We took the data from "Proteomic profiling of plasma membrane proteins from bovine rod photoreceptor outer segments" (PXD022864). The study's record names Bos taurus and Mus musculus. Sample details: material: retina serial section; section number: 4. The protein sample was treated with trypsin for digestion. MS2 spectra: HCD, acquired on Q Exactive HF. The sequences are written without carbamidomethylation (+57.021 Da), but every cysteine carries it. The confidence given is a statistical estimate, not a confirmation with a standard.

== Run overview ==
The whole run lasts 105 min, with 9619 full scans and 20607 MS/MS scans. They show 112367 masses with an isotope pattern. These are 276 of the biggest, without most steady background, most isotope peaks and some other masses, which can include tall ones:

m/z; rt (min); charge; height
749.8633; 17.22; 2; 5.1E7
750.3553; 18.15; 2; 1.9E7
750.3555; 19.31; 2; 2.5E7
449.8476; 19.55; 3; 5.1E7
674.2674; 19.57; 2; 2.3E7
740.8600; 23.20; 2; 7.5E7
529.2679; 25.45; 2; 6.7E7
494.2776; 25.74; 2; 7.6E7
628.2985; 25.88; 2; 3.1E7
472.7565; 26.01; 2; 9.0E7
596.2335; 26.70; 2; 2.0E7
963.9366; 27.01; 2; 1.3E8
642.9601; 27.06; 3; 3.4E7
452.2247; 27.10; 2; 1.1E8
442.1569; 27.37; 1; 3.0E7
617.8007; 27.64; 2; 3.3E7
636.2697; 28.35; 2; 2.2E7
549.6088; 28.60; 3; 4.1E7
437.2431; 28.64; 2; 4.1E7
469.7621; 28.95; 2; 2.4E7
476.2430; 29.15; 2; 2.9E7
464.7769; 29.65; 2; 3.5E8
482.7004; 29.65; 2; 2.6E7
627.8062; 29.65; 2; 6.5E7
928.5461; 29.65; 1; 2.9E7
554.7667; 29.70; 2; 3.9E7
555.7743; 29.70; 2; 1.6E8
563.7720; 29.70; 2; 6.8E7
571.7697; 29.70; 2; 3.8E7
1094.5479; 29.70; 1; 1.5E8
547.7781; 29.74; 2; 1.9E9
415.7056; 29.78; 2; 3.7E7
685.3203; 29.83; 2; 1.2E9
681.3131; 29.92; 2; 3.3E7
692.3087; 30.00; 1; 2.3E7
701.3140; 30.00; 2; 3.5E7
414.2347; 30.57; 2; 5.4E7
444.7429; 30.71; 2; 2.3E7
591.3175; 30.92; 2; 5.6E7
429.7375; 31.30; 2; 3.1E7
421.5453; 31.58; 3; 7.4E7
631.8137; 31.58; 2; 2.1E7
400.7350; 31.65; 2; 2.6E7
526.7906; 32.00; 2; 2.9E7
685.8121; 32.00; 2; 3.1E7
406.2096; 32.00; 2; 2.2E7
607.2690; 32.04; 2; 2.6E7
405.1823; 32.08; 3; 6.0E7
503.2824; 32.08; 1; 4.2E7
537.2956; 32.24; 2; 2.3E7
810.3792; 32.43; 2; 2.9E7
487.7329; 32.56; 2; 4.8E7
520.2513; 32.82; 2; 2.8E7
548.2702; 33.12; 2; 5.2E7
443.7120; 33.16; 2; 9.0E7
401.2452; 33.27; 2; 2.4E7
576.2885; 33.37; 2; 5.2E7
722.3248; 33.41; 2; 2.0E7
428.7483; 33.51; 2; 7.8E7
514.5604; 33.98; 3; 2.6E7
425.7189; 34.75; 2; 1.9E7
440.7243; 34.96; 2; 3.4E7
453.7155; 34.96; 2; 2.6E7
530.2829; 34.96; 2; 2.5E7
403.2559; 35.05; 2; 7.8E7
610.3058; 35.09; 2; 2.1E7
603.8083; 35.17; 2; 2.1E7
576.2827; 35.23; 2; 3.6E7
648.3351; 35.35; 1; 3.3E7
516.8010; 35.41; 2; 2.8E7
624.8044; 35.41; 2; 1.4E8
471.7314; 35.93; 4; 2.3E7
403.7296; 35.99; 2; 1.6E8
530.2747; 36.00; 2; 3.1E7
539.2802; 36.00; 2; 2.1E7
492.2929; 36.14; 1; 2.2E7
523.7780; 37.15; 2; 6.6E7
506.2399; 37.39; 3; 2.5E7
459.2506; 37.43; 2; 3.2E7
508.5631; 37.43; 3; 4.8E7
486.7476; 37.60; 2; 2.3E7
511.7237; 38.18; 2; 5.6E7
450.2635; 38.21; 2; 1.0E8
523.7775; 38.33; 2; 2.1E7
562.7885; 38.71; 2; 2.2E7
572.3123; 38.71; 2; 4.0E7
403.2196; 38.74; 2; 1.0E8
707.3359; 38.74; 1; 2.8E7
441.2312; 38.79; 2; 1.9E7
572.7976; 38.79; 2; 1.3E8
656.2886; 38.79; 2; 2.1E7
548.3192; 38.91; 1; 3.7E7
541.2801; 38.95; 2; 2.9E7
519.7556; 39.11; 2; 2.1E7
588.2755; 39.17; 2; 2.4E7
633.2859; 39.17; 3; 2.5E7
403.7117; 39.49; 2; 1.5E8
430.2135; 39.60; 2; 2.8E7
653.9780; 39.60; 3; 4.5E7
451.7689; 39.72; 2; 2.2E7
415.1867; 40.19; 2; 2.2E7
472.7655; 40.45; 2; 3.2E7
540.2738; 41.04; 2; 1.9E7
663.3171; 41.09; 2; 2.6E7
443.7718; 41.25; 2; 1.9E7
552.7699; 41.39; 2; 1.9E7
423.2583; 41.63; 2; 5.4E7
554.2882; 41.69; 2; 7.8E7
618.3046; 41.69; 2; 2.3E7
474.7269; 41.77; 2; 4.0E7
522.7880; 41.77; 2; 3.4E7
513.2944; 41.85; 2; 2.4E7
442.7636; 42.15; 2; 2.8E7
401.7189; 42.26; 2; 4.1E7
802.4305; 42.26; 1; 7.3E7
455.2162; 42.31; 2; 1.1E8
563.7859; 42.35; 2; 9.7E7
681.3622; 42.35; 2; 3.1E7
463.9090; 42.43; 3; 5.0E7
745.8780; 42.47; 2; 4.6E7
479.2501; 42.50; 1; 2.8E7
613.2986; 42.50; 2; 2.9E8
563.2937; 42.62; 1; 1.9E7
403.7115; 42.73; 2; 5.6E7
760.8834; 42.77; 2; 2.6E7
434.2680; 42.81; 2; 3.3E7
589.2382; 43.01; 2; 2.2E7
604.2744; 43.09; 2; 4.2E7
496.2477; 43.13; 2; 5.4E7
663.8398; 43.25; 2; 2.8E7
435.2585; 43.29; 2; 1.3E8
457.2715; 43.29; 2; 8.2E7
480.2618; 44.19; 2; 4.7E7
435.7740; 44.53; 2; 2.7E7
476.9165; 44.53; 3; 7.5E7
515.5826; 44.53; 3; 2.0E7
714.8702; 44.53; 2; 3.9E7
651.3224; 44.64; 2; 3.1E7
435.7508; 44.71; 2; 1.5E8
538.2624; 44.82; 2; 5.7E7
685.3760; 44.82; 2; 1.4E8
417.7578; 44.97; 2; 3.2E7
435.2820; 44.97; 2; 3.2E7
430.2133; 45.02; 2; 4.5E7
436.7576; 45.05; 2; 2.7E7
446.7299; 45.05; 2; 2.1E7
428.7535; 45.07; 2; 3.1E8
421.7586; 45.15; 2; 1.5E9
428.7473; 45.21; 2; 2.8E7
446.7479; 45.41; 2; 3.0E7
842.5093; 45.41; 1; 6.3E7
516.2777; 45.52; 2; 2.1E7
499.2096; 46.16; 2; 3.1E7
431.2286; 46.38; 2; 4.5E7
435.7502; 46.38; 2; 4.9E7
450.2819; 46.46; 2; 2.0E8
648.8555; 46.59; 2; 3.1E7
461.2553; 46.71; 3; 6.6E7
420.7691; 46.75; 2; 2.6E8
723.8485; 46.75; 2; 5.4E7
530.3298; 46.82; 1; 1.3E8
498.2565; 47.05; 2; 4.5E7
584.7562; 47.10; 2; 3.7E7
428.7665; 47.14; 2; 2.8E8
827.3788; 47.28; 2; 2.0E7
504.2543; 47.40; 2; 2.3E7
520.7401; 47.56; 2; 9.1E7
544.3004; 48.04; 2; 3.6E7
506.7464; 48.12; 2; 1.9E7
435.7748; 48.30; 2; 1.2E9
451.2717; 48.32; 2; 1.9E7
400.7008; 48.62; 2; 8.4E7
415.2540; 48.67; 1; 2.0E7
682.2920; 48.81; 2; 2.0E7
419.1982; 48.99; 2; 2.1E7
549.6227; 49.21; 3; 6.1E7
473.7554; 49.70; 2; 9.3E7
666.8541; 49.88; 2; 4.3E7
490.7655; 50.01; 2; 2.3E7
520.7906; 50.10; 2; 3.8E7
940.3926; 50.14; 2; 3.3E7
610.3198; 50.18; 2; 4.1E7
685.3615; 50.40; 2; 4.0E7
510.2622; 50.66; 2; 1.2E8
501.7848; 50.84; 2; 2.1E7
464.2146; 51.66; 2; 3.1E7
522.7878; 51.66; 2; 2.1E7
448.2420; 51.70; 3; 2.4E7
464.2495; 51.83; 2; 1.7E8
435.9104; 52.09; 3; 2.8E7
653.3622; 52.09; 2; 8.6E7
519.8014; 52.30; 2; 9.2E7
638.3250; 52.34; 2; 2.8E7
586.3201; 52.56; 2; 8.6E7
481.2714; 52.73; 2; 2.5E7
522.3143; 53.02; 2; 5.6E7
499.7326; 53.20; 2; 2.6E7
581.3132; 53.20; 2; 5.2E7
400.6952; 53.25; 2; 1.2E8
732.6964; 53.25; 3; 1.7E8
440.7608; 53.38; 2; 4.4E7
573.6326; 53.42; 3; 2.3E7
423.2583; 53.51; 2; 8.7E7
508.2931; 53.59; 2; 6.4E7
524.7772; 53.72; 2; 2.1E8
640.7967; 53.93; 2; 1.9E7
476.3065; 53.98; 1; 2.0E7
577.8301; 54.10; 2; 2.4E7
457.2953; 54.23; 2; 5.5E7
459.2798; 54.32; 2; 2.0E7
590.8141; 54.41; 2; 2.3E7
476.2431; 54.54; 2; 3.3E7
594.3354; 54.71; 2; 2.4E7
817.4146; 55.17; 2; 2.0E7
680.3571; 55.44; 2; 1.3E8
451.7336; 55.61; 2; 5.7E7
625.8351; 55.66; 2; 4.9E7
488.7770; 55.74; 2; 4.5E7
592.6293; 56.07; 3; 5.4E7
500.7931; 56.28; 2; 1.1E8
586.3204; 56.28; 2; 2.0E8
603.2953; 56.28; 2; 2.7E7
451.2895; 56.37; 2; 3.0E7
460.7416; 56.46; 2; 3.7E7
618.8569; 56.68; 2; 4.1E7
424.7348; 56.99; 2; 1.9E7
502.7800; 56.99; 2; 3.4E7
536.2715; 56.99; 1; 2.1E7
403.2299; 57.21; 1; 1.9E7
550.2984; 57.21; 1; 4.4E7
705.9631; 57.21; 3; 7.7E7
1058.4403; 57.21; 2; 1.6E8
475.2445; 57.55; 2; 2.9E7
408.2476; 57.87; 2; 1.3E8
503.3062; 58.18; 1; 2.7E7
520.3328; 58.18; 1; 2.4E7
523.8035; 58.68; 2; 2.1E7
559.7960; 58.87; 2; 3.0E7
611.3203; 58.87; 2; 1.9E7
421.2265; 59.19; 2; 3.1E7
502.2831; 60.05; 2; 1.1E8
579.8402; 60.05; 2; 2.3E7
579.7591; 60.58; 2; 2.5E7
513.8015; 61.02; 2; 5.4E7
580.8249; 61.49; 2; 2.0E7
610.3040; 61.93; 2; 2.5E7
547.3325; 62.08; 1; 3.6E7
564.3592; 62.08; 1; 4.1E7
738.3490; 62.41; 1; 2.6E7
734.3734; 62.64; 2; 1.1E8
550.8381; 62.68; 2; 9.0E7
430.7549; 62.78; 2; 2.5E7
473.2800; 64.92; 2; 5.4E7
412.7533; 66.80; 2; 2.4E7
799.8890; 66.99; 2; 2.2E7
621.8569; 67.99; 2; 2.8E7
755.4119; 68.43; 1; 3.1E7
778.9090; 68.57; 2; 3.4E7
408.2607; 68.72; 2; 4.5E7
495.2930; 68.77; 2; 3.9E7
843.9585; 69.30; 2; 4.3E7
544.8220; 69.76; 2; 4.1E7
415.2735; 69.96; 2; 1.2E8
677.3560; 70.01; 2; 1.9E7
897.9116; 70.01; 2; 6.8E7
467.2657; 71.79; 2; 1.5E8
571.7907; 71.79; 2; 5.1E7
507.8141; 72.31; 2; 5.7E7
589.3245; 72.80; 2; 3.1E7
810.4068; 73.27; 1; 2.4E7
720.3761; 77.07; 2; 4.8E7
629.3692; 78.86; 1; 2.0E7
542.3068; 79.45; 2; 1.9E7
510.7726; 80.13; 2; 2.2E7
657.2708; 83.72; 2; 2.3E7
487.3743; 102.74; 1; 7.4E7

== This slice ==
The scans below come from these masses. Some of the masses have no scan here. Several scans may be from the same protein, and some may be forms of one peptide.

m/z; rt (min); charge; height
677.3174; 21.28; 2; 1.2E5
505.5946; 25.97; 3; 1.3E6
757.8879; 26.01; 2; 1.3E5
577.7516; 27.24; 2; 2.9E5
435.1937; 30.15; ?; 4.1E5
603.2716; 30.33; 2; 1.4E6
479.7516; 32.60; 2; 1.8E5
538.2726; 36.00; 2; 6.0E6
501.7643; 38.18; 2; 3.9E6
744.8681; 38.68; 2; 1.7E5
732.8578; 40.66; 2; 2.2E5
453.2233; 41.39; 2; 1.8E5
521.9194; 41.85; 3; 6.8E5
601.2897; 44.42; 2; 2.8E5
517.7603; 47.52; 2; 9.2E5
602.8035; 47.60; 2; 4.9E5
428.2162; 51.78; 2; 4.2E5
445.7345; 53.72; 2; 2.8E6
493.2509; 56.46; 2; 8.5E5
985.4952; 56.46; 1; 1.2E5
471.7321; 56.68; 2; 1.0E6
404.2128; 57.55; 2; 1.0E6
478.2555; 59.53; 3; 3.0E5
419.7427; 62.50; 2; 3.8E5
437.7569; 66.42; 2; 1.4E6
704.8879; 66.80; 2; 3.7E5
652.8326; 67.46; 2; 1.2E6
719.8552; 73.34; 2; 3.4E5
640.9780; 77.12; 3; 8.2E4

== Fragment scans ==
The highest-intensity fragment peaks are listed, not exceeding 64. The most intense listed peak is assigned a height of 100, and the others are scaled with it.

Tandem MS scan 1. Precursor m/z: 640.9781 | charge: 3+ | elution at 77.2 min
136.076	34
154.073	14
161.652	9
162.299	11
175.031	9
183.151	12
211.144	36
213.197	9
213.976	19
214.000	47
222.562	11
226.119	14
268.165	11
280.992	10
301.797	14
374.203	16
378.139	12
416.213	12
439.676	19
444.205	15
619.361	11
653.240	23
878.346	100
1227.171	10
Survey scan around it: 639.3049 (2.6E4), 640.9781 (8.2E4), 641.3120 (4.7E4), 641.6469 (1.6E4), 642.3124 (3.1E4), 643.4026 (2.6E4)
Proposed peptide: AGDTVIPLYIPQCGECK 90%
Protein: Alcohol dehydrogenase class-3 (Adh5, P28474)
Marked peaks: 136.076 is imm Y, 154.073 is y2^2, 211.144 is int IP, 226.119 is int PQ, 374.203 is int PLY, 416.213 is a5, 439.676 is y7^2, 444.205 is b5, 653.240 is y5, 878.346 is y7

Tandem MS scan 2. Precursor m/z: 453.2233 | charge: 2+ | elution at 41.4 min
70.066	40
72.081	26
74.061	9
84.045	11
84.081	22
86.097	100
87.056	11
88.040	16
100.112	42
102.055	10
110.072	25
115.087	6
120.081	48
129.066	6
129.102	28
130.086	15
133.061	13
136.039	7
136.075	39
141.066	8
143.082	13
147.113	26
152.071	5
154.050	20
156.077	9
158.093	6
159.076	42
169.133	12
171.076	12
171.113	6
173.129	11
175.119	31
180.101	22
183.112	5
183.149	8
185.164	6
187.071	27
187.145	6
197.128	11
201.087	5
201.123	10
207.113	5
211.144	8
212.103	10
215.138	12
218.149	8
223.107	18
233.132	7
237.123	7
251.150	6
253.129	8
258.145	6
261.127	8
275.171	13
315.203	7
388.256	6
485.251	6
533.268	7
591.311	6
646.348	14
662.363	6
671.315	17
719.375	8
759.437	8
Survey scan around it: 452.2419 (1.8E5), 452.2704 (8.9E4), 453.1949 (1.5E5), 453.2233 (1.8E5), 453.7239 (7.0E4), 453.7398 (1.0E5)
Proposed peptide: DAAEMLGAK 99%
Protein: Kinesin-like protein KIF3B (Kif3b, Q61771)
Marked peaks: 84.045 is imm E-18, 84.081 is imm K-17, 86.097 is imm L/I, 88.040 is a1, 102.055 is imm E, 129.102 is y1-18, 130.086 is y1-17, 147.113 is y1, 159.076 is a2, 187.071 is b2, 201.123 is y2-17, 218.149 is y2, 258.145 is y3-17, 275.171 is y3, 388.256 is y4, 719.375 is y7

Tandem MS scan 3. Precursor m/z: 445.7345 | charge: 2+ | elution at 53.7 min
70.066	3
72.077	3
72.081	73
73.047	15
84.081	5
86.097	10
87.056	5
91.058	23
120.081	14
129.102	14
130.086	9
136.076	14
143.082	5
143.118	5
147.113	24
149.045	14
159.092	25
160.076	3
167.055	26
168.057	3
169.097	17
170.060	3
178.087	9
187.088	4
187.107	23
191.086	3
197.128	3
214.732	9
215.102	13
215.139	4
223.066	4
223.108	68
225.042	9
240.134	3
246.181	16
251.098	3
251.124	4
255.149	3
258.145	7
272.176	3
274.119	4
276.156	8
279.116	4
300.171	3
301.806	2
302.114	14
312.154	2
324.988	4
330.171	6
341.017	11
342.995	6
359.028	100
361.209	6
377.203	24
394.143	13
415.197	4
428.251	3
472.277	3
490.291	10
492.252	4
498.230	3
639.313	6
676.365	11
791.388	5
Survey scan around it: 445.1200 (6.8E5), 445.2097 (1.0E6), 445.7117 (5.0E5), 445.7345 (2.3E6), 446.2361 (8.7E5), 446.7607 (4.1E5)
Proposed peptide: VDWLTEK 99%
Protein: Eukaryotic initiation factor 4A-I (Eif4a1, P60843) (or a close relative)
Marked peaks: 72.081 is imm V, 84.081 is imm K-17, 86.097 is imm L/I, 129.102 is y1-18, 130.086 is y1-17, 147.113 is y1, 159.092 is imm W, 187.107 is a2, 215.102 is b2, 258.145 is y2-18, 276.156 is y2, 330.171 is y5-17^2, 377.203 is y3, 415.197 is int DWL, 472.277 is y4-18, 490.291 is y4, 676.365 is y5, 791.388 is y6

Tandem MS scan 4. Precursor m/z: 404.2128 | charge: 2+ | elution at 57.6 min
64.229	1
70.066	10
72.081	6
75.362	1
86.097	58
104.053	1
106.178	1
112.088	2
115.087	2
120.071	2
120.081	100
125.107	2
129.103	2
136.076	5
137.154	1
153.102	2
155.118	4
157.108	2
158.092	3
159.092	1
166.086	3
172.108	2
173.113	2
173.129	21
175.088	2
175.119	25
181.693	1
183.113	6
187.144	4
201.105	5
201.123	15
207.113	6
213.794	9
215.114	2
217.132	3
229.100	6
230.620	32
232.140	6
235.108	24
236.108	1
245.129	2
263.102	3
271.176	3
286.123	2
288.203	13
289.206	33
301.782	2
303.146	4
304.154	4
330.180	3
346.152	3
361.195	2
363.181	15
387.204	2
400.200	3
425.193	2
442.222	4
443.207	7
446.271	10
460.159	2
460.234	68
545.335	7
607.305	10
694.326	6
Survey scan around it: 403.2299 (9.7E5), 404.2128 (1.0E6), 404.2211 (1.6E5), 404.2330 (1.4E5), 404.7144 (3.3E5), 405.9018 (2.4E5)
Proposed peptide: LSFPMGR 99%
Protein: Synaptojanin-1 (Synj1, Q8CHC4)
Marked peaks: 70.066 is imm P, 86.097 is imm L/I, 104.053 is imm M, 112.088 is imm R-17, 120.081 is imm F, 157.108 is y1-18, 158.092 is y1-17, 173.129 is a2, 175.119 is y1, 183.113 is b2-18, 201.105 is int PM-28, 201.123 is b2, 207.113 is int SF-28, 215.114 is y2-17, 217.132 is int FP-28, 229.100 is int PM, 230.620 is y4^2, 232.140 is y2, 235.108 is int SF, 245.129 is int FP, 286.123 is int PMG, 304.154 is y5^2, 330.180 is b3-18, 346.152 is y3-17, 363.181 is y3, 442.222 is y4-18, 443.207 is y4-17, 460.234 is y4, 607.305 is y5

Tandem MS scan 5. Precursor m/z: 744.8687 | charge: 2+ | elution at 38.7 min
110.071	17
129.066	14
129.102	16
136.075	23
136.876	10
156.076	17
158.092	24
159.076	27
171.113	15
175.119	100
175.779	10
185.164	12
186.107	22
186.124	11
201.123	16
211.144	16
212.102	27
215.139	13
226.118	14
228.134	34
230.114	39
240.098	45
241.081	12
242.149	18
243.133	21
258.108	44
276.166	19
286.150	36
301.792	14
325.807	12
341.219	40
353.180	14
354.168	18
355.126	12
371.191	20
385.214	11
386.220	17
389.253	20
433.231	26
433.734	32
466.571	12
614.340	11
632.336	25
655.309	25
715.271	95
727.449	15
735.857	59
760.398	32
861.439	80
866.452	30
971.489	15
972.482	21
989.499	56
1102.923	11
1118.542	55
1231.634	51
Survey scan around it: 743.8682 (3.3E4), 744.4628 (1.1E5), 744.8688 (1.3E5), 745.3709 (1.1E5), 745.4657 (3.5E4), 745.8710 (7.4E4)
Proposed peptide: QELEQTQNELTR 99%
Protein: Kinesin-like protein KIF3B (Kif3b, Q61771)
Marked peaks: 158.092 is y1-17, 175.119 is y1, 215.139 is int LT, 230.114 is a2, 240.098 is b2-18, 241.081 is b2-17, 243.133 is int EL, 258.108 is b2, 276.166 is y2, 353.180 is b3-18, 354.168 is b3-17, 371.191 is b3, 389.253 is y3, 632.336 is y5, 735.857 is precursor-18^2, 760.398 is y6, 861.439 is y7, 971.489 is y8-18, 972.482 is y8-17, 989.499 is y8, 1118.542 is y9, 1231.634 is y10

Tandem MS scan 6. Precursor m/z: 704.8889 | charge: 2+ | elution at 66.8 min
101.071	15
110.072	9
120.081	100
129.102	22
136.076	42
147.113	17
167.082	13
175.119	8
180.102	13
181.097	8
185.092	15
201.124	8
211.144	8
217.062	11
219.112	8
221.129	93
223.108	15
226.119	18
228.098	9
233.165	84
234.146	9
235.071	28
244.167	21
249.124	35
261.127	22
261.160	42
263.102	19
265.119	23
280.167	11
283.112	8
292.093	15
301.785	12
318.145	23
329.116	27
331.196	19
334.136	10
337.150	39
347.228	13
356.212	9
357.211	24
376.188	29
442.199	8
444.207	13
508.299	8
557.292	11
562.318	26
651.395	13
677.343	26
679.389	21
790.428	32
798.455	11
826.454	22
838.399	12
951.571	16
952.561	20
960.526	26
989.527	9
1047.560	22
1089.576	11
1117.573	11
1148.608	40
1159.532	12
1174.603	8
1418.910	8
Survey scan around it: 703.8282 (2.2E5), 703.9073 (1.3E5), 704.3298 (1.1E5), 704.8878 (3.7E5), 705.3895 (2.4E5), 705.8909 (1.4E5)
Proposed peptide: IFTSGIIDSQISK 99%
Protein: Syntaxin-3 (Stx3, Q64704)
Marked peaks: 101.071 is imm Q, 120.081 is imm F, 129.102 is y1-18, 147.113 is y1, 233.165 is a2, 234.146 is y2, 261.160 is b2, 347.228 is y3, 444.207 is int IDSQ, 562.318 is y5, 677.343 is y6, 790.428 is y7, 960.526 is y9, 1047.560 is y10, 1148.608 is y11

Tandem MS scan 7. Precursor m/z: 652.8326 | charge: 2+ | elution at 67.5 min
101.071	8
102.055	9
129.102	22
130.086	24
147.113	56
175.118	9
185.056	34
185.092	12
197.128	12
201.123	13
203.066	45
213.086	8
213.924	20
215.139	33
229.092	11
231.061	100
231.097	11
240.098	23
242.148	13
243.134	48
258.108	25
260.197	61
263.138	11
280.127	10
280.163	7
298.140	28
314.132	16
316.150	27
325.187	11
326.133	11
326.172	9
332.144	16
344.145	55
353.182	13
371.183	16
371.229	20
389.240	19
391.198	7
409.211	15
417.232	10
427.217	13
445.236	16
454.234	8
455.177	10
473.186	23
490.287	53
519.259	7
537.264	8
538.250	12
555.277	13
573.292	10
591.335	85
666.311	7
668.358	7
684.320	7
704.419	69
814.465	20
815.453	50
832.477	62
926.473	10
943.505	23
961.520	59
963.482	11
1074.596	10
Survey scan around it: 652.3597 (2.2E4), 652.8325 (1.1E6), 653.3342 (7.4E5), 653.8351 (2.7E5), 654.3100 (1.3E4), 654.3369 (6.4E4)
Proposed peptide: DDLEQLTTEIK 99%
Protein: Syntaxin-3 (Stx3, Q64704)
Marked peaks: 101.071 is imm Q, 102.055 is imm E, 129.102 is y1-18, 130.086 is y1-17, 147.113 is y1, 197.128 is int LT-18, 203.066 is a2, 213.086 is int TE-18, 215.139 is int LT, 231.061 is b2, 231.097 is int TE, 240.098 is int EQ-18, 242.148 is int QL, 243.134 is int LE, 258.108 is int EQ, 260.197 is y2, 314.132 is int TTE-18, 316.150 is a3, 326.133 is b3-18, 332.144 is int TTE, 344.145 is b3, 371.229 is y3-18, 389.240 is y3, 455.177 is b4-18, 473.186 is b4, 490.287 is y4, 591.335 is y5, 704.419 is y6, 814.465 is y7-18, 815.453 is y7-17, 832.477 is y7, 943.505 is y8-18, 961.520 is y8, 1074.596 is y9

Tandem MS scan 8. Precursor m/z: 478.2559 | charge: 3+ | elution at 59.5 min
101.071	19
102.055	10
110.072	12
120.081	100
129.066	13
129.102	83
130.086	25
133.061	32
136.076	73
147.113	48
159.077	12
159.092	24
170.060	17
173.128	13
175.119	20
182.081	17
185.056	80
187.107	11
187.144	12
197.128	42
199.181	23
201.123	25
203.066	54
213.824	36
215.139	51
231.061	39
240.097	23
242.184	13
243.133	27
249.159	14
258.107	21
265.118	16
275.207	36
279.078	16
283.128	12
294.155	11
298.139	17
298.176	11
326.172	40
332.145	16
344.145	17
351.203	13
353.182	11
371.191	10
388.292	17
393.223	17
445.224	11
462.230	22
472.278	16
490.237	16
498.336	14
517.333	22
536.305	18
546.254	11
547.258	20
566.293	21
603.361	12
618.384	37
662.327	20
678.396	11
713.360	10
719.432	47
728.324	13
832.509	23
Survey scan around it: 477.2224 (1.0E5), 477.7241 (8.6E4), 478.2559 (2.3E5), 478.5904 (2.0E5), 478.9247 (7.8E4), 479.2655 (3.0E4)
Compared with scan 7, the neutral mass is about 128.10 Da heavier. The peaks in common include scan 7's b2, b3 and y1. Moved by the same mass: that scan's y2 to 388.292 (y3 here), y3 to 517.333 (y4 here), y4 to 618.384 (y5 here), y5 to 719.432 (y6 here), y6 to 832.509 (y7 here).
Proposed peptide: DDLEQLTTEIKK 99%
Protein: Syntaxin-3 (Stx3, Q64704)
Marked peaks: 101.071 is imm Q, 102.055 is imm E, 129.102 is y1-18, 130.086 is y1-17, 147.113 is y1, 203.066 is a2, 231.061 is b2, 275.207 is y2, 332.145 is int TTE, 344.145 is b3, 353.182 is int LEQ-18, 371.191 is int LEQ, 388.292 is y3, 472.278 is y8-17^2, 517.333 is y4, 536.305 is y9-18^2, 618.384 is y5, 719.432 is y6, 832.509 is y7

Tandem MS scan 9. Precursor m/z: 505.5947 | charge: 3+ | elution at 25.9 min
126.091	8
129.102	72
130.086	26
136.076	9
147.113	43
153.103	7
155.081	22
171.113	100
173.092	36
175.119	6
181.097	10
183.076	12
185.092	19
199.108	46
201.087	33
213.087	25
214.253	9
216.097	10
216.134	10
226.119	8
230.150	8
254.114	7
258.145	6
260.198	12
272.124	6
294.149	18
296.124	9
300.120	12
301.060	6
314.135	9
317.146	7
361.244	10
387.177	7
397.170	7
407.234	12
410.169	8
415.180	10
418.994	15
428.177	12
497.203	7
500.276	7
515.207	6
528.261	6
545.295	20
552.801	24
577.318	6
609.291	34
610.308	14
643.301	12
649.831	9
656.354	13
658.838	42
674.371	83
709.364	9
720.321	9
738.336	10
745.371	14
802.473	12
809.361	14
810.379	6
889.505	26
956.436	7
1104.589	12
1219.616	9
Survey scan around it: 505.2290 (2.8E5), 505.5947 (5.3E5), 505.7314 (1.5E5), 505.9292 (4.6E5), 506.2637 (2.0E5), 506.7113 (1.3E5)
Proposed peptide: PTPDSQSKPSETLK 99%
Protein: Synaptojanin-1 (Synj1, Q8CHC4)
Marked peaks: 129.102 is y1-18, 130.086 is y1-17, 147.113 is y1, 171.113 is a2, 181.097 is b2-18, 185.092 is int PS, 199.108 is b2, 213.087 is int PD, 216.097 is int SQ, 216.134 is int SK, 260.198 is y2, 296.124 is int TPD-18, 300.120 is int PDS, 314.135 is int TPD, 361.244 is y3, 415.180 is int PSET, 428.177 is int PDSQ, 500.276 is y9-18^2, 515.207 is int PDSQS, 552.801 is y10^2, 577.318 is y5, 610.308 is y11^2, 643.301 is int PDSQSK, 649.831 is y12-18^2, 658.838 is y12^2, 674.371 is y6, 709.364 is y13^2, 802.473 is y7, 889.505 is y8, 1104.589 is y10, 1219.616 is y11

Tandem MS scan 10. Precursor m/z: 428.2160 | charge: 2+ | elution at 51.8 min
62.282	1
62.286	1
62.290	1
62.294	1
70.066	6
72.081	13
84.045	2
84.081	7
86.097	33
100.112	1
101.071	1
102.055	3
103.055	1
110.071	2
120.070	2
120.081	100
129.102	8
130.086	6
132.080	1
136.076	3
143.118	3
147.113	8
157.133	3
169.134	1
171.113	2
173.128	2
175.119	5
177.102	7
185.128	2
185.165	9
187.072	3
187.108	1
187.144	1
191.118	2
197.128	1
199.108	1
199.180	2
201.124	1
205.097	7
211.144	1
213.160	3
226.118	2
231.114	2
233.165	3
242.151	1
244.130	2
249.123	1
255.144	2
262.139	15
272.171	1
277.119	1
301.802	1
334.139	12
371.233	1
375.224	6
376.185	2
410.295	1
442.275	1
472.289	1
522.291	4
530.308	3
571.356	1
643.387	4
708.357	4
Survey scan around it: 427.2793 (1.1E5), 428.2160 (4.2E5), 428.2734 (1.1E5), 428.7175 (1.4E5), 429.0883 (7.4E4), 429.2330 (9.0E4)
Proposed peptide: FGEFIDK 99%
Protein: ATP synthase peripheral stalk subunit b, mitochondrial (Atp5pb, Q9CQQ7)
Marked peaks: 84.045 is imm E-18, 84.081 is imm K-17, 86.097 is imm L/I, 102.055 is imm E, 120.081 is imm F, 129.102 is y1-18, 130.086 is y1-17, 147.113 is y1, 177.102 is a2, 187.072 is int GE, 205.097 is b2, 244.130 is y2-18, 249.123 is int EF-28, 262.139 is y2, 277.119 is int EF, 334.139 is b3, 375.224 is y3, 376.185 is int FID, 522.291 is y4, 708.357 is y6

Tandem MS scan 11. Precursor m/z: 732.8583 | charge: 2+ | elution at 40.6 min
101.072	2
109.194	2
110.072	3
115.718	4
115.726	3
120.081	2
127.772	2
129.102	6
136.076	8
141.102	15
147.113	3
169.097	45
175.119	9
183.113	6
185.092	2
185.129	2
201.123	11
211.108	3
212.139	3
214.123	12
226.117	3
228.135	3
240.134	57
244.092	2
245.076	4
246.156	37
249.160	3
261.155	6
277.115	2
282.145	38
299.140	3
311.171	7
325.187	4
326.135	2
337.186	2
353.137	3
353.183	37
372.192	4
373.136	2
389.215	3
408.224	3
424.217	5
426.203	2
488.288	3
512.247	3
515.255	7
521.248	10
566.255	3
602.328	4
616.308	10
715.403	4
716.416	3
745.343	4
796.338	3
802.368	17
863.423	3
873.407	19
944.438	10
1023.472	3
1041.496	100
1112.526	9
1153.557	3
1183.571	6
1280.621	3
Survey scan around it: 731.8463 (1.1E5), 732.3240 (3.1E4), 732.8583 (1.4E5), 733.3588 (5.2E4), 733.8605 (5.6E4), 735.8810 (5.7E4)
Proposed peptide: (+42.01)-AAPAAPAAGETGPDAR 99%
Protein: 1,4-alpha-glucan-branching enzyme (Gbe1, Q9D6Y9)
Marked peaks: 141.102 is int AP-28, 169.097 is int AP, 175.119 is y1, 185.092 is b2, 240.134 is int APA, 246.156 is y2, 282.145 is b3, 311.171 is int APAA, 325.187 is a4, 337.186 is int PAAP, 353.183 is b4, 408.224 is int PAAPA, 424.217 is b5, 512.247 is y11-18^2, 515.255 is y5, 521.248 is y11^2, 616.308 is y6, 745.343 is y7, 802.368 is y8, 873.407 is y9, 944.438 is y10, 1023.472 is y11-18, 1041.496 is y11, 1112.526 is y12, 1183.571 is y13, 1280.621 is y14

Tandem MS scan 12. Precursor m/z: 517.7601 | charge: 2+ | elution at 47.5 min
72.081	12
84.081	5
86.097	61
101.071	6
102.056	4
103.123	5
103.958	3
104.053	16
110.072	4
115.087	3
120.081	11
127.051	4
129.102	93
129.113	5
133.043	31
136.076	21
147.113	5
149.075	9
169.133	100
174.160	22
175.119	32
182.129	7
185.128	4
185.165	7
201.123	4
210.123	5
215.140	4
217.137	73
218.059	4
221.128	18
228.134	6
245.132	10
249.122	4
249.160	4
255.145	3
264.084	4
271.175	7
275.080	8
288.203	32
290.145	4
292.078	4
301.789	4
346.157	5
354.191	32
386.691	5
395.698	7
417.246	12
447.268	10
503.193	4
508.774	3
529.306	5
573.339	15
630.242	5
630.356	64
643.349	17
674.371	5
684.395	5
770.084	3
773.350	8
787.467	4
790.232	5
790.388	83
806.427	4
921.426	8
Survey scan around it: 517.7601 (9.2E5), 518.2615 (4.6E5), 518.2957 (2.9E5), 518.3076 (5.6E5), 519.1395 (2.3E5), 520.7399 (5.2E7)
Proposed peptide: LMCGGVEIR 99%
Protein: Synaptojanin-1 (Synj1, Q8CHC4)
Marked peaks: 72.081 is imm V, 86.097 is imm L/I, 102.056 is imm E, 104.053 is imm M, 129.113 is imm R, 133.043 is imm C(cam), 175.119 is y1, 217.137 is a2, 218.059 is int CG, 245.132 is b2, 264.084 is int MC-28, 271.175 is y2-17, 275.080 is int CGG, 288.203 is y2, 292.078 is int MC, 386.691 is y7-18^2, 395.698 is y7^2, 417.246 is y3, 573.339 is y5, 630.356 is y6, 790.388 is y7, 921.426 is y8

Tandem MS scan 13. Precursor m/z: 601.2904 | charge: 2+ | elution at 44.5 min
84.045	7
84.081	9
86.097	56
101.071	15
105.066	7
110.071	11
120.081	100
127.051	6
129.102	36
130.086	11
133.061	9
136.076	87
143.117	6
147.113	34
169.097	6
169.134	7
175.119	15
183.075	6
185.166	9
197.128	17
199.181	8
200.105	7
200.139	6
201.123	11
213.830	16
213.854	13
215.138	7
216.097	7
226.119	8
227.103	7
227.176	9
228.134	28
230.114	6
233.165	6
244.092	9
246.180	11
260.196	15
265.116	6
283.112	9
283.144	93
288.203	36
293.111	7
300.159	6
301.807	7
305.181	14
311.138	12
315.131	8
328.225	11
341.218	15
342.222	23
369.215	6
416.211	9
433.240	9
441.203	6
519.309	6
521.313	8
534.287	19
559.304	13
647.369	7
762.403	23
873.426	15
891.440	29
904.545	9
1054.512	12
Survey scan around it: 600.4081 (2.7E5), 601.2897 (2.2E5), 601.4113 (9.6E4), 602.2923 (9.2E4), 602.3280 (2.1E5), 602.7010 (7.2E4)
Proposed peptide: FYEDITQGTK 99%
Protein: Transmembrane emp24 domain-containing protein 7 (Tmed7, D3YZZ5)
Marked peaks: 84.045 is imm E-18, 84.081 is imm K-17, 86.097 is imm L/I, 101.071 is imm Q, 120.081 is imm F, 129.102 is y1-18, 130.086 is y1-17, 136.076 is imm Y, 147.113 is y1, 197.128 is int IT-18, 215.138 is int IT, 230.114 is int TQ, 265.116 is int YE-28, 283.144 is a2, 293.111 is int YE, 305.181 is y3, 311.138 is b2, 416.211 is y4-17, 433.240 is y4, 534.287 is y5, 647.369 is y6, 762.403 is y7, 873.426 is y8-18, 891.440 is y8, 1054.512 is y9

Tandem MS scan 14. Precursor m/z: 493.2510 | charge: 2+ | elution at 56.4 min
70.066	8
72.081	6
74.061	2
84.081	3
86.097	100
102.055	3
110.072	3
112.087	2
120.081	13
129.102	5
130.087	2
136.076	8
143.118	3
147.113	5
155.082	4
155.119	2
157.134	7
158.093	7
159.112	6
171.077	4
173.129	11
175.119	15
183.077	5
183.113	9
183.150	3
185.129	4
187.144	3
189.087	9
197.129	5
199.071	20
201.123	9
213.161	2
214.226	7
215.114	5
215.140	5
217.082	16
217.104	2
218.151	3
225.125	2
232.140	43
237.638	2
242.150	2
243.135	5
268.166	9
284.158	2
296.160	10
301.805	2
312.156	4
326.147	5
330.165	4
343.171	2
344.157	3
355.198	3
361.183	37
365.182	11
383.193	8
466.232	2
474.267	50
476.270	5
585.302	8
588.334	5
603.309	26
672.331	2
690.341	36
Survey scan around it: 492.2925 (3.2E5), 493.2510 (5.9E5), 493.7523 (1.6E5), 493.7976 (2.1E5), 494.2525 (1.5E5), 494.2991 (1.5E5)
Proposed peptide: (-17.03)-QALSEIEGR 99%
Protein: Syntaxin-3 (Stx3, Q64704)
Marked peaks: 86.097 is imm L/I, 102.055 is imm E, 112.087 is imm R-17, 155.082 is a2, 157.134 is int AL-28, 158.093 is y1-17, 173.129 is int LS-28, 175.119 is y1, 183.077 is b2, 183.113 is int LS-18, 185.129 is int AL, 189.087 is int SE-28, 199.071 is int SE-18, 201.123 is int LS, 215.114 is y2-17, 215.140 is int EI-28, 217.082 is int SE, 225.125 is int EI-18, 232.140 is y2, 237.638 is y4^2, 243.135 is int EI, 268.166 is a3, 296.160 is b3, 312.156 is int LSE-18, 330.165 is int LSE, 343.171 is y3-18, 344.157 is y3-17, 355.198 is a4, 361.183 is y3, 365.182 is b4-18, 383.193 is b4, 474.267 is y4, 585.302 is y5-18, 603.309 is y5, 672.331 is y6-18, 690.341 is y6

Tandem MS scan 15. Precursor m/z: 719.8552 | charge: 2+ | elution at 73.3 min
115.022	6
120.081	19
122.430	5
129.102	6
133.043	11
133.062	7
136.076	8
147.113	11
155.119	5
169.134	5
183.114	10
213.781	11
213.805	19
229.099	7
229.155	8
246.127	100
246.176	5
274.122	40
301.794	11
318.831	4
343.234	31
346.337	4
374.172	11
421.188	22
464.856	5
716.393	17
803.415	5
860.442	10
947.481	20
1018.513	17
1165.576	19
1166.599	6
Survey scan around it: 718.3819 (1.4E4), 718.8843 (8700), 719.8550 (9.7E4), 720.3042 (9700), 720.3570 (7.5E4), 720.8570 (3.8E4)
Proposed peptide: CLFASGSPFEPVK 99%
Protein: NAD-dependent malic enzyme, mitochondrial (Me2, Q99KE1)
Marked peaks: 120.081 is imm F, 129.102 is y1-18, 133.043 is a1, 147.113 is y1, 229.155 is y2-17, 246.127 is a2, 246.176 is y2, 274.122 is b2, 343.234 is y3, 374.172 is int PFE, 421.188 is b3, 716.393 is y6, 803.415 is y7, 860.442 is y8, 947.481 is y9, 1018.513 is y10, 1165.576 is y11

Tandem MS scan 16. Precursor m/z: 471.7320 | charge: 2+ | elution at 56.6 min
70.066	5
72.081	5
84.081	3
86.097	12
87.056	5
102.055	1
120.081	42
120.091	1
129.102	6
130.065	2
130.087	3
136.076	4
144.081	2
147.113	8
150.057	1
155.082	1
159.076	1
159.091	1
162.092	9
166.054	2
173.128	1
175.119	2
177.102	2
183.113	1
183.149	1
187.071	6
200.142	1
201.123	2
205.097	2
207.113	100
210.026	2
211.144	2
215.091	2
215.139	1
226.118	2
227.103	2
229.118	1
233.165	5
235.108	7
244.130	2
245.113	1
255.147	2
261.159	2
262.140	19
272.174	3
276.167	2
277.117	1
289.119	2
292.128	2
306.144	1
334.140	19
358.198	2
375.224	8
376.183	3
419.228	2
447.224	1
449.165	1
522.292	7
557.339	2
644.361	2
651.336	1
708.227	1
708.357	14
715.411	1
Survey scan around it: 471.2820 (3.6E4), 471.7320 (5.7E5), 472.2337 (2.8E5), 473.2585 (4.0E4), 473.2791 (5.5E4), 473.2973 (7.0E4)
Against scan 10, this peptide measures about 87.03 Da heavier. Recurring here: that scan's y1, y2, y3, y4 and y6. Shifted by that mass: that scan's b2 to 292.128 (b3 here).
Proposed peptide: SFGEFIDK 99%
Protein: ATP synthase peripheral stalk subunit b, mitochondrial (Atp5pb, Q9CQQ7)
Marked peaks: 84.081 is imm K-17, 86.097 is imm L/I, 102.055 is imm E, 120.081 is imm F, 129.102 is y1-18, 130.087 is y1-17, 147.113 is y1, 159.076 is int GE-28, 177.102 is int FG-28, 187.071 is int GE, 201.123 is int ID-28, 205.097 is int FG, 207.113 is a2, 229.118 is int ID, 233.165 is int FI-28, 235.108 is b2, 244.130 is y2-18, 245.113 is y2-17, 261.159 is int FI, 262.140 is y2, 277.117 is int EF, 292.128 is b3, 334.140 is int FGE, 358.198 is y3-17, 375.224 is y3, 447.224 is int GEFI, 522.292 is y4, 651.336 is y5, 708.357 is y6

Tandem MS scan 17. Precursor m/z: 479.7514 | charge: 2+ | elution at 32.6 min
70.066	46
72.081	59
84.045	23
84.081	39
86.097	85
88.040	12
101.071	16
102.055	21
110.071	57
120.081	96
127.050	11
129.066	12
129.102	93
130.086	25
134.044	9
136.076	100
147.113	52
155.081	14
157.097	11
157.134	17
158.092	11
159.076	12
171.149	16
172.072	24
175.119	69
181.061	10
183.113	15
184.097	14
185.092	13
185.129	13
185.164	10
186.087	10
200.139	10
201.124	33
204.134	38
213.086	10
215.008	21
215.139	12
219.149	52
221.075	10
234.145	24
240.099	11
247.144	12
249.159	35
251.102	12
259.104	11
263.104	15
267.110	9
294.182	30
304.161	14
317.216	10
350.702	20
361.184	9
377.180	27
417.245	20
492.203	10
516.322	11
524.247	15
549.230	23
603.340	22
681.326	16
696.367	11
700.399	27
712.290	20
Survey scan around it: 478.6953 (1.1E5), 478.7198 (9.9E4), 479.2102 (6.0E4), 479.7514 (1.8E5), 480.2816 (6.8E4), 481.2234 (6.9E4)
Proposed peptide: GNSPSVLER 99%
Protein: G-protein-signaling modulator 2 (Gpsm2, Q8VDU0)
Marked peaks: 70.066 is imm P, 72.081 is imm V, 84.045 is imm E-18, 86.097 is imm L/I, 102.055 is imm E, 158.092 is y1-17, 172.072 is b2, 175.119 is y1, 259.104 is b3, 304.161 is y2, 350.702 is y6^2, 417.245 is y3, 524.247 is b6-18, 603.340 is y5, 700.399 is y6

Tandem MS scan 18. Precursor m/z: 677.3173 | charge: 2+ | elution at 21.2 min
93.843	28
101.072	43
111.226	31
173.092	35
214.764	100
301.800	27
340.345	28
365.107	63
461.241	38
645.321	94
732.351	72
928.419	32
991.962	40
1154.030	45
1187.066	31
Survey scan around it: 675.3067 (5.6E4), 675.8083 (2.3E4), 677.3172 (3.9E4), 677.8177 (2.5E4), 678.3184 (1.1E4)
Proposed peptide: ATQGTYSPSGQEK 90%
Protein: Protein crumbs homolog 1 (Crb1, Q8VHS2)
Marked peaks: 101.072 is imm Q, 173.092 is b2, 461.241 is y4, 645.321 is y6, 732.351 is y7

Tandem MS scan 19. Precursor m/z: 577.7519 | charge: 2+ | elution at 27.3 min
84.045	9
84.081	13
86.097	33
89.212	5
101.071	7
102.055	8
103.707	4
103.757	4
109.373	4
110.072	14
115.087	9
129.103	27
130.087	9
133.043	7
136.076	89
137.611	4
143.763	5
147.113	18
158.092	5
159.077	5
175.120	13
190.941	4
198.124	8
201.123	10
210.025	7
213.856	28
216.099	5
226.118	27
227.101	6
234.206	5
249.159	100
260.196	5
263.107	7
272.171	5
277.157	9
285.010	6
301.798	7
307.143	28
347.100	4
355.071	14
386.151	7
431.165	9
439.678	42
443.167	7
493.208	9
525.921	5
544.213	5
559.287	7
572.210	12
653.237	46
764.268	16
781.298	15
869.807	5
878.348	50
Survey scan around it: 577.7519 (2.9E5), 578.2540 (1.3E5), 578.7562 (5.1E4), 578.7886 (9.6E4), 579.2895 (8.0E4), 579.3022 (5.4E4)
Relative to scan 1, this peptide measures about 766.42 Da lighter. Shared peaks include that scan's y5, y7 and y7^2.
Proposed peptide: YIPQCGECK 99%
Protein: Alcohol dehydrogenase class-3 (Adh5, P28474)
Marked peaks: 84.045 is imm E-18, 84.081 is imm K-17, 86.097 is imm L/I, 101.071 is imm Q, 102.055 is imm E, 129.103 is y1-18, 130.087 is y1-17, 133.043 is imm C(cam), 136.076 is imm Y, 147.113 is y1, 198.124 is int PQ-28, 226.118 is int PQ, 249.159 is a2, 277.157 is b2, 307.143 is y2, 347.100 is int CGE, 386.151 is int PQC, 431.165 is y7-17^2, 439.678 is y7^2, 443.167 is int PQCG, 493.208 is y4, 572.210 is int PQCGE, 653.237 is y5, 764.268 is y6-17, 781.298 is y6, 878.348 is y7

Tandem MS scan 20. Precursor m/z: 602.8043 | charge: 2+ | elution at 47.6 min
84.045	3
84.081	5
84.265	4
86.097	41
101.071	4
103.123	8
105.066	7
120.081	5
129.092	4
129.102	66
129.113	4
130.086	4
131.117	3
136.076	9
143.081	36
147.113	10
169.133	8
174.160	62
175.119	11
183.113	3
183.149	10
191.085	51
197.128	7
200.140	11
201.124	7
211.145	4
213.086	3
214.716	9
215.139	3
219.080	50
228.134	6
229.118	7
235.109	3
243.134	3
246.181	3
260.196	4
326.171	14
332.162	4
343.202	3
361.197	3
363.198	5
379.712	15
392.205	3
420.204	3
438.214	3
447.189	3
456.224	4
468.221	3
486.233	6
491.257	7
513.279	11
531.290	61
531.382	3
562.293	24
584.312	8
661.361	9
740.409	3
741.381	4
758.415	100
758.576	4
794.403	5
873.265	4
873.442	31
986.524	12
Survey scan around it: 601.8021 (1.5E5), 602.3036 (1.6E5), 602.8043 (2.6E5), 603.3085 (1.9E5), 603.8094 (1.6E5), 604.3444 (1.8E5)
Proposed peptide: SMIDPVAQTSR 99%
Protein: Protein crumbs homolog 1 (Crb1, Q8VHS2)
Marked peaks: 84.045 is imm Q-17, 86.097 is imm L/I, 101.071 is imm Q, 129.113 is imm R, 169.133 is int PV-28, 175.119 is y1, 191.085 is a2, 197.128 is int PV, 201.124 is int ID-28, 213.086 is int DP, 219.080 is b2, 229.118 is int ID, 326.171 is int IDP, 332.162 is b3, 363.198 is y3, 379.712 is y7^2, 447.189 is b4, 491.257 is y4, 562.293 is y5, 661.361 is y6, 740.409 is y7-18, 741.381 is y7-17, 758.415 is y7, 873.442 is y8, 986.524 is y9

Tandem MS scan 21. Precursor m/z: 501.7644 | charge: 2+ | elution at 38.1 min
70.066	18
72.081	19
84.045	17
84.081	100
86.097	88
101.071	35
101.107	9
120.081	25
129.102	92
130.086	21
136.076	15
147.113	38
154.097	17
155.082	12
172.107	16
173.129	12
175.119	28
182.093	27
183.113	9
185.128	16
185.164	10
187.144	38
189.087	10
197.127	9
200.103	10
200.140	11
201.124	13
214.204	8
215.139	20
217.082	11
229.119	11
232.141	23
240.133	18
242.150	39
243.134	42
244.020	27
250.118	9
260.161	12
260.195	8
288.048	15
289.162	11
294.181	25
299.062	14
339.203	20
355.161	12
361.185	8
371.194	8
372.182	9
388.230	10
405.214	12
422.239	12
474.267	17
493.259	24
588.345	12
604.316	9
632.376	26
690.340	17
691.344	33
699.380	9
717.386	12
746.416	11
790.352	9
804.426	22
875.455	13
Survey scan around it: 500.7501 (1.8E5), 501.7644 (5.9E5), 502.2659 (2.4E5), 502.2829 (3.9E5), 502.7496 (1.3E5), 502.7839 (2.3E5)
Against scan 14, this peptide measures about 17.03 Da heavier. Recurring here: that scan's y1, y2, y3, y4 and y6. Shifted by that mass: that scan's b2 to 200.103.
Proposed peptide: QALSEIEGR 99%
Protein: Syntaxin-3 (Stx3, Q64704)
Marked peaks: 84.045 is imm E-18, 86.097 is imm L/I, 101.071 is a1, 172.107 is a2, 175.119 is y1, 182.093 is b2-18, 200.103 is b2, 232.141 is y2, 361.185 is y3, 474.267 is y4, 690.340 is y6

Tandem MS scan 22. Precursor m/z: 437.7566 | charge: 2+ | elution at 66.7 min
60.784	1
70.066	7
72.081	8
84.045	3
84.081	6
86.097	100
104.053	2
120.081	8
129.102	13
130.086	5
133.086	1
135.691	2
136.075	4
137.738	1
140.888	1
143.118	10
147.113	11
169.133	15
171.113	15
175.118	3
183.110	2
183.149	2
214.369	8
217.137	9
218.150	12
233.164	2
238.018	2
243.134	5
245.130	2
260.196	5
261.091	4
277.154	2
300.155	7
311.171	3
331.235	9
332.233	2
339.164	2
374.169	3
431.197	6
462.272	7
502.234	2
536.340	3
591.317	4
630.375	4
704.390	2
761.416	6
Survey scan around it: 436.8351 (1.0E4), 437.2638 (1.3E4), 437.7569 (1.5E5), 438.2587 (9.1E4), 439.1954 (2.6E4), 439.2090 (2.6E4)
Proposed peptide: LGLEMLAK 99%
Protein: Synaptojanin-1 (Synj1, Q8CHC4)
Marked peaks: 84.045 is imm E-18, 84.081 is imm K-17, 86.097 is imm L/I, 104.053 is imm M, 129.102 is y1-18, 130.086 is y1-17, 143.118 is a2, 147.113 is y1, 171.113 is b2, 217.137 is int ML-28, 218.150 is y2, 243.134 is int LE, 245.130 is int ML, 261.091 is int EM, 300.155 is int GLE, 331.235 is y3, 431.197 is int GLEM, 462.272 is y4, 591.317 is y5, 704.390 is y6, 761.416 is y7

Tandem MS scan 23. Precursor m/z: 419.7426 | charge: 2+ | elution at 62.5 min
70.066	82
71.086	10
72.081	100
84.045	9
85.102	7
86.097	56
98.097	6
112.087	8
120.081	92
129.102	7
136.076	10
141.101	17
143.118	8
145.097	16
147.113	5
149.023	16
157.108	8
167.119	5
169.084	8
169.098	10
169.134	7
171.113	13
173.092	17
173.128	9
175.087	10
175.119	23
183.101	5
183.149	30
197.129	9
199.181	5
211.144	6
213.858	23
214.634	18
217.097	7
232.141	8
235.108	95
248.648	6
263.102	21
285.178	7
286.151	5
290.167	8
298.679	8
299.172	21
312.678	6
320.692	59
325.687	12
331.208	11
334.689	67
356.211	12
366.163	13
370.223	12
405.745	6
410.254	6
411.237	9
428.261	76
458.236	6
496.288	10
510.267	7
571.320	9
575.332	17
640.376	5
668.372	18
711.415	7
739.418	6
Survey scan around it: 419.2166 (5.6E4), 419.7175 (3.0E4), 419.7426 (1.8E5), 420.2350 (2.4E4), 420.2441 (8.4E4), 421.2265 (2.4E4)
Proposed peptide: IPEAPVGR 60%
Protein: Immunoglobulin superfamily member 8 (Igsf8, Q8R366), if the peptide is right
Marked peaks: 70.066 is imm P, 72.081 is imm V, 84.045 is imm E-18, 86.097 is imm L/I, 112.087 is imm R-17, 157.108 is y1-18, 175.119 is y1, 183.149 is a2, 211.144 is b2, 214.634 is y4^2, 232.141 is y2, 331.208 is y3, 410.254 is y4-18, 428.261 is y4

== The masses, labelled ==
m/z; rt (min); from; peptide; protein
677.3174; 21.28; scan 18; ATQGTYSPSGQEK; Crb1
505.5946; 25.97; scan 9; PTPDSQSKPSETLK; Synj1
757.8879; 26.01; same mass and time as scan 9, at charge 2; PTPDSQSKPSETLK; Synj1
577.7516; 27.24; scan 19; YIPQCGECK; Adh5
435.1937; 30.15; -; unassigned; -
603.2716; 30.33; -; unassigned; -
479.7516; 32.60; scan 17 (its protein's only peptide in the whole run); GNSPSVLER; Gpsm2 (rests on one peptide)
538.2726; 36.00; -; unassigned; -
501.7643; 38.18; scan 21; QALSEIEGR; Stx3
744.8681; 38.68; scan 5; QELEQTQNELTR; Kif3b
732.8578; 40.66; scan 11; (+42.01)-AAPAAPAAGETGPDAR; Gbe1
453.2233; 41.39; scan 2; DAAEMLGAK; Kif3b
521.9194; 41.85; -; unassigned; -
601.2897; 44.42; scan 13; FYEDITQGTK; Tmed7
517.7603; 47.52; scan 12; LMCGGVEIR; Synj1
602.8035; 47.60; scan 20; SMIDPVAQTSR; Crb1
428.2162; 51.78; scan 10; FGEFIDK; Atp5pb
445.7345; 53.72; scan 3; VDWLTEK; Eif4a1 (or a close relative)
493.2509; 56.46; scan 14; (-17.03)-QALSEIEGR; Stx3
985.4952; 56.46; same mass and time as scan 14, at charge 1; (-17.03)-QALSEIEGR; Stx3
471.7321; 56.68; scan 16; SFGEFIDK; Atp5pb
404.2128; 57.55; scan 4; LSFPMGR; Synj1
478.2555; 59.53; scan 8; DDLEQLTTEIKK; Stx3
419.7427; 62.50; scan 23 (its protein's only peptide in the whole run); IPEAPVGR (uncertain); Igsf8, if the peptide is right (rests on one peptide)
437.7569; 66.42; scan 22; LGLEMLAK; Synj1
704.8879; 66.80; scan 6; IFTSGIIDSQISK; Stx3
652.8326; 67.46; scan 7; DDLEQLTTEIK; Stx3
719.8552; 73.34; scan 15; CLFASGSPFEPVK; Me2
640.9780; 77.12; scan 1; AGDTVIPLYIPQCGECK; Adh5

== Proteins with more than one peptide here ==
- Scans 1 and 19: 2 peptides of Alcohol dehydrogenase class-3 (Adh5, P28474). These scans cover residues 85-101 of its 374 residues.
- Scans 2 and 5: 2 peptides of Kinesin-like protein KIF3B (Kif3b, Q61771). These scans cover residues 458-466 and 567-578 of its 747 residues.
- Scans 4, 9, 12 and 22: 4 peptides of Synaptojanin-1 (Synj1, Q8CHC4). These scans cover residues 182-190, 397-404, 711-717 and 1216-1229 of its 1574 residues.
- Scans 6, 7, 8, 14 and 21: 4 peptides of Syntaxin-3 (Stx3, Q64704). These scans cover residues 75-86 and 176-197 of its 289 residues.
- Scans 10 and 16: 2 peptides of ATP synthase peripheral stalk subunit b, mitochondrial (Atp5pb, Q9CQQ7). These scans cover residues 119-126 of its 256 residues.
- Scans 18 and 20: 2 peptides of Protein crumbs homolog 1 (Crb1, Q8VHS2). These scans cover residues 1039-1049 and 1373-1385 of its 1405 residues.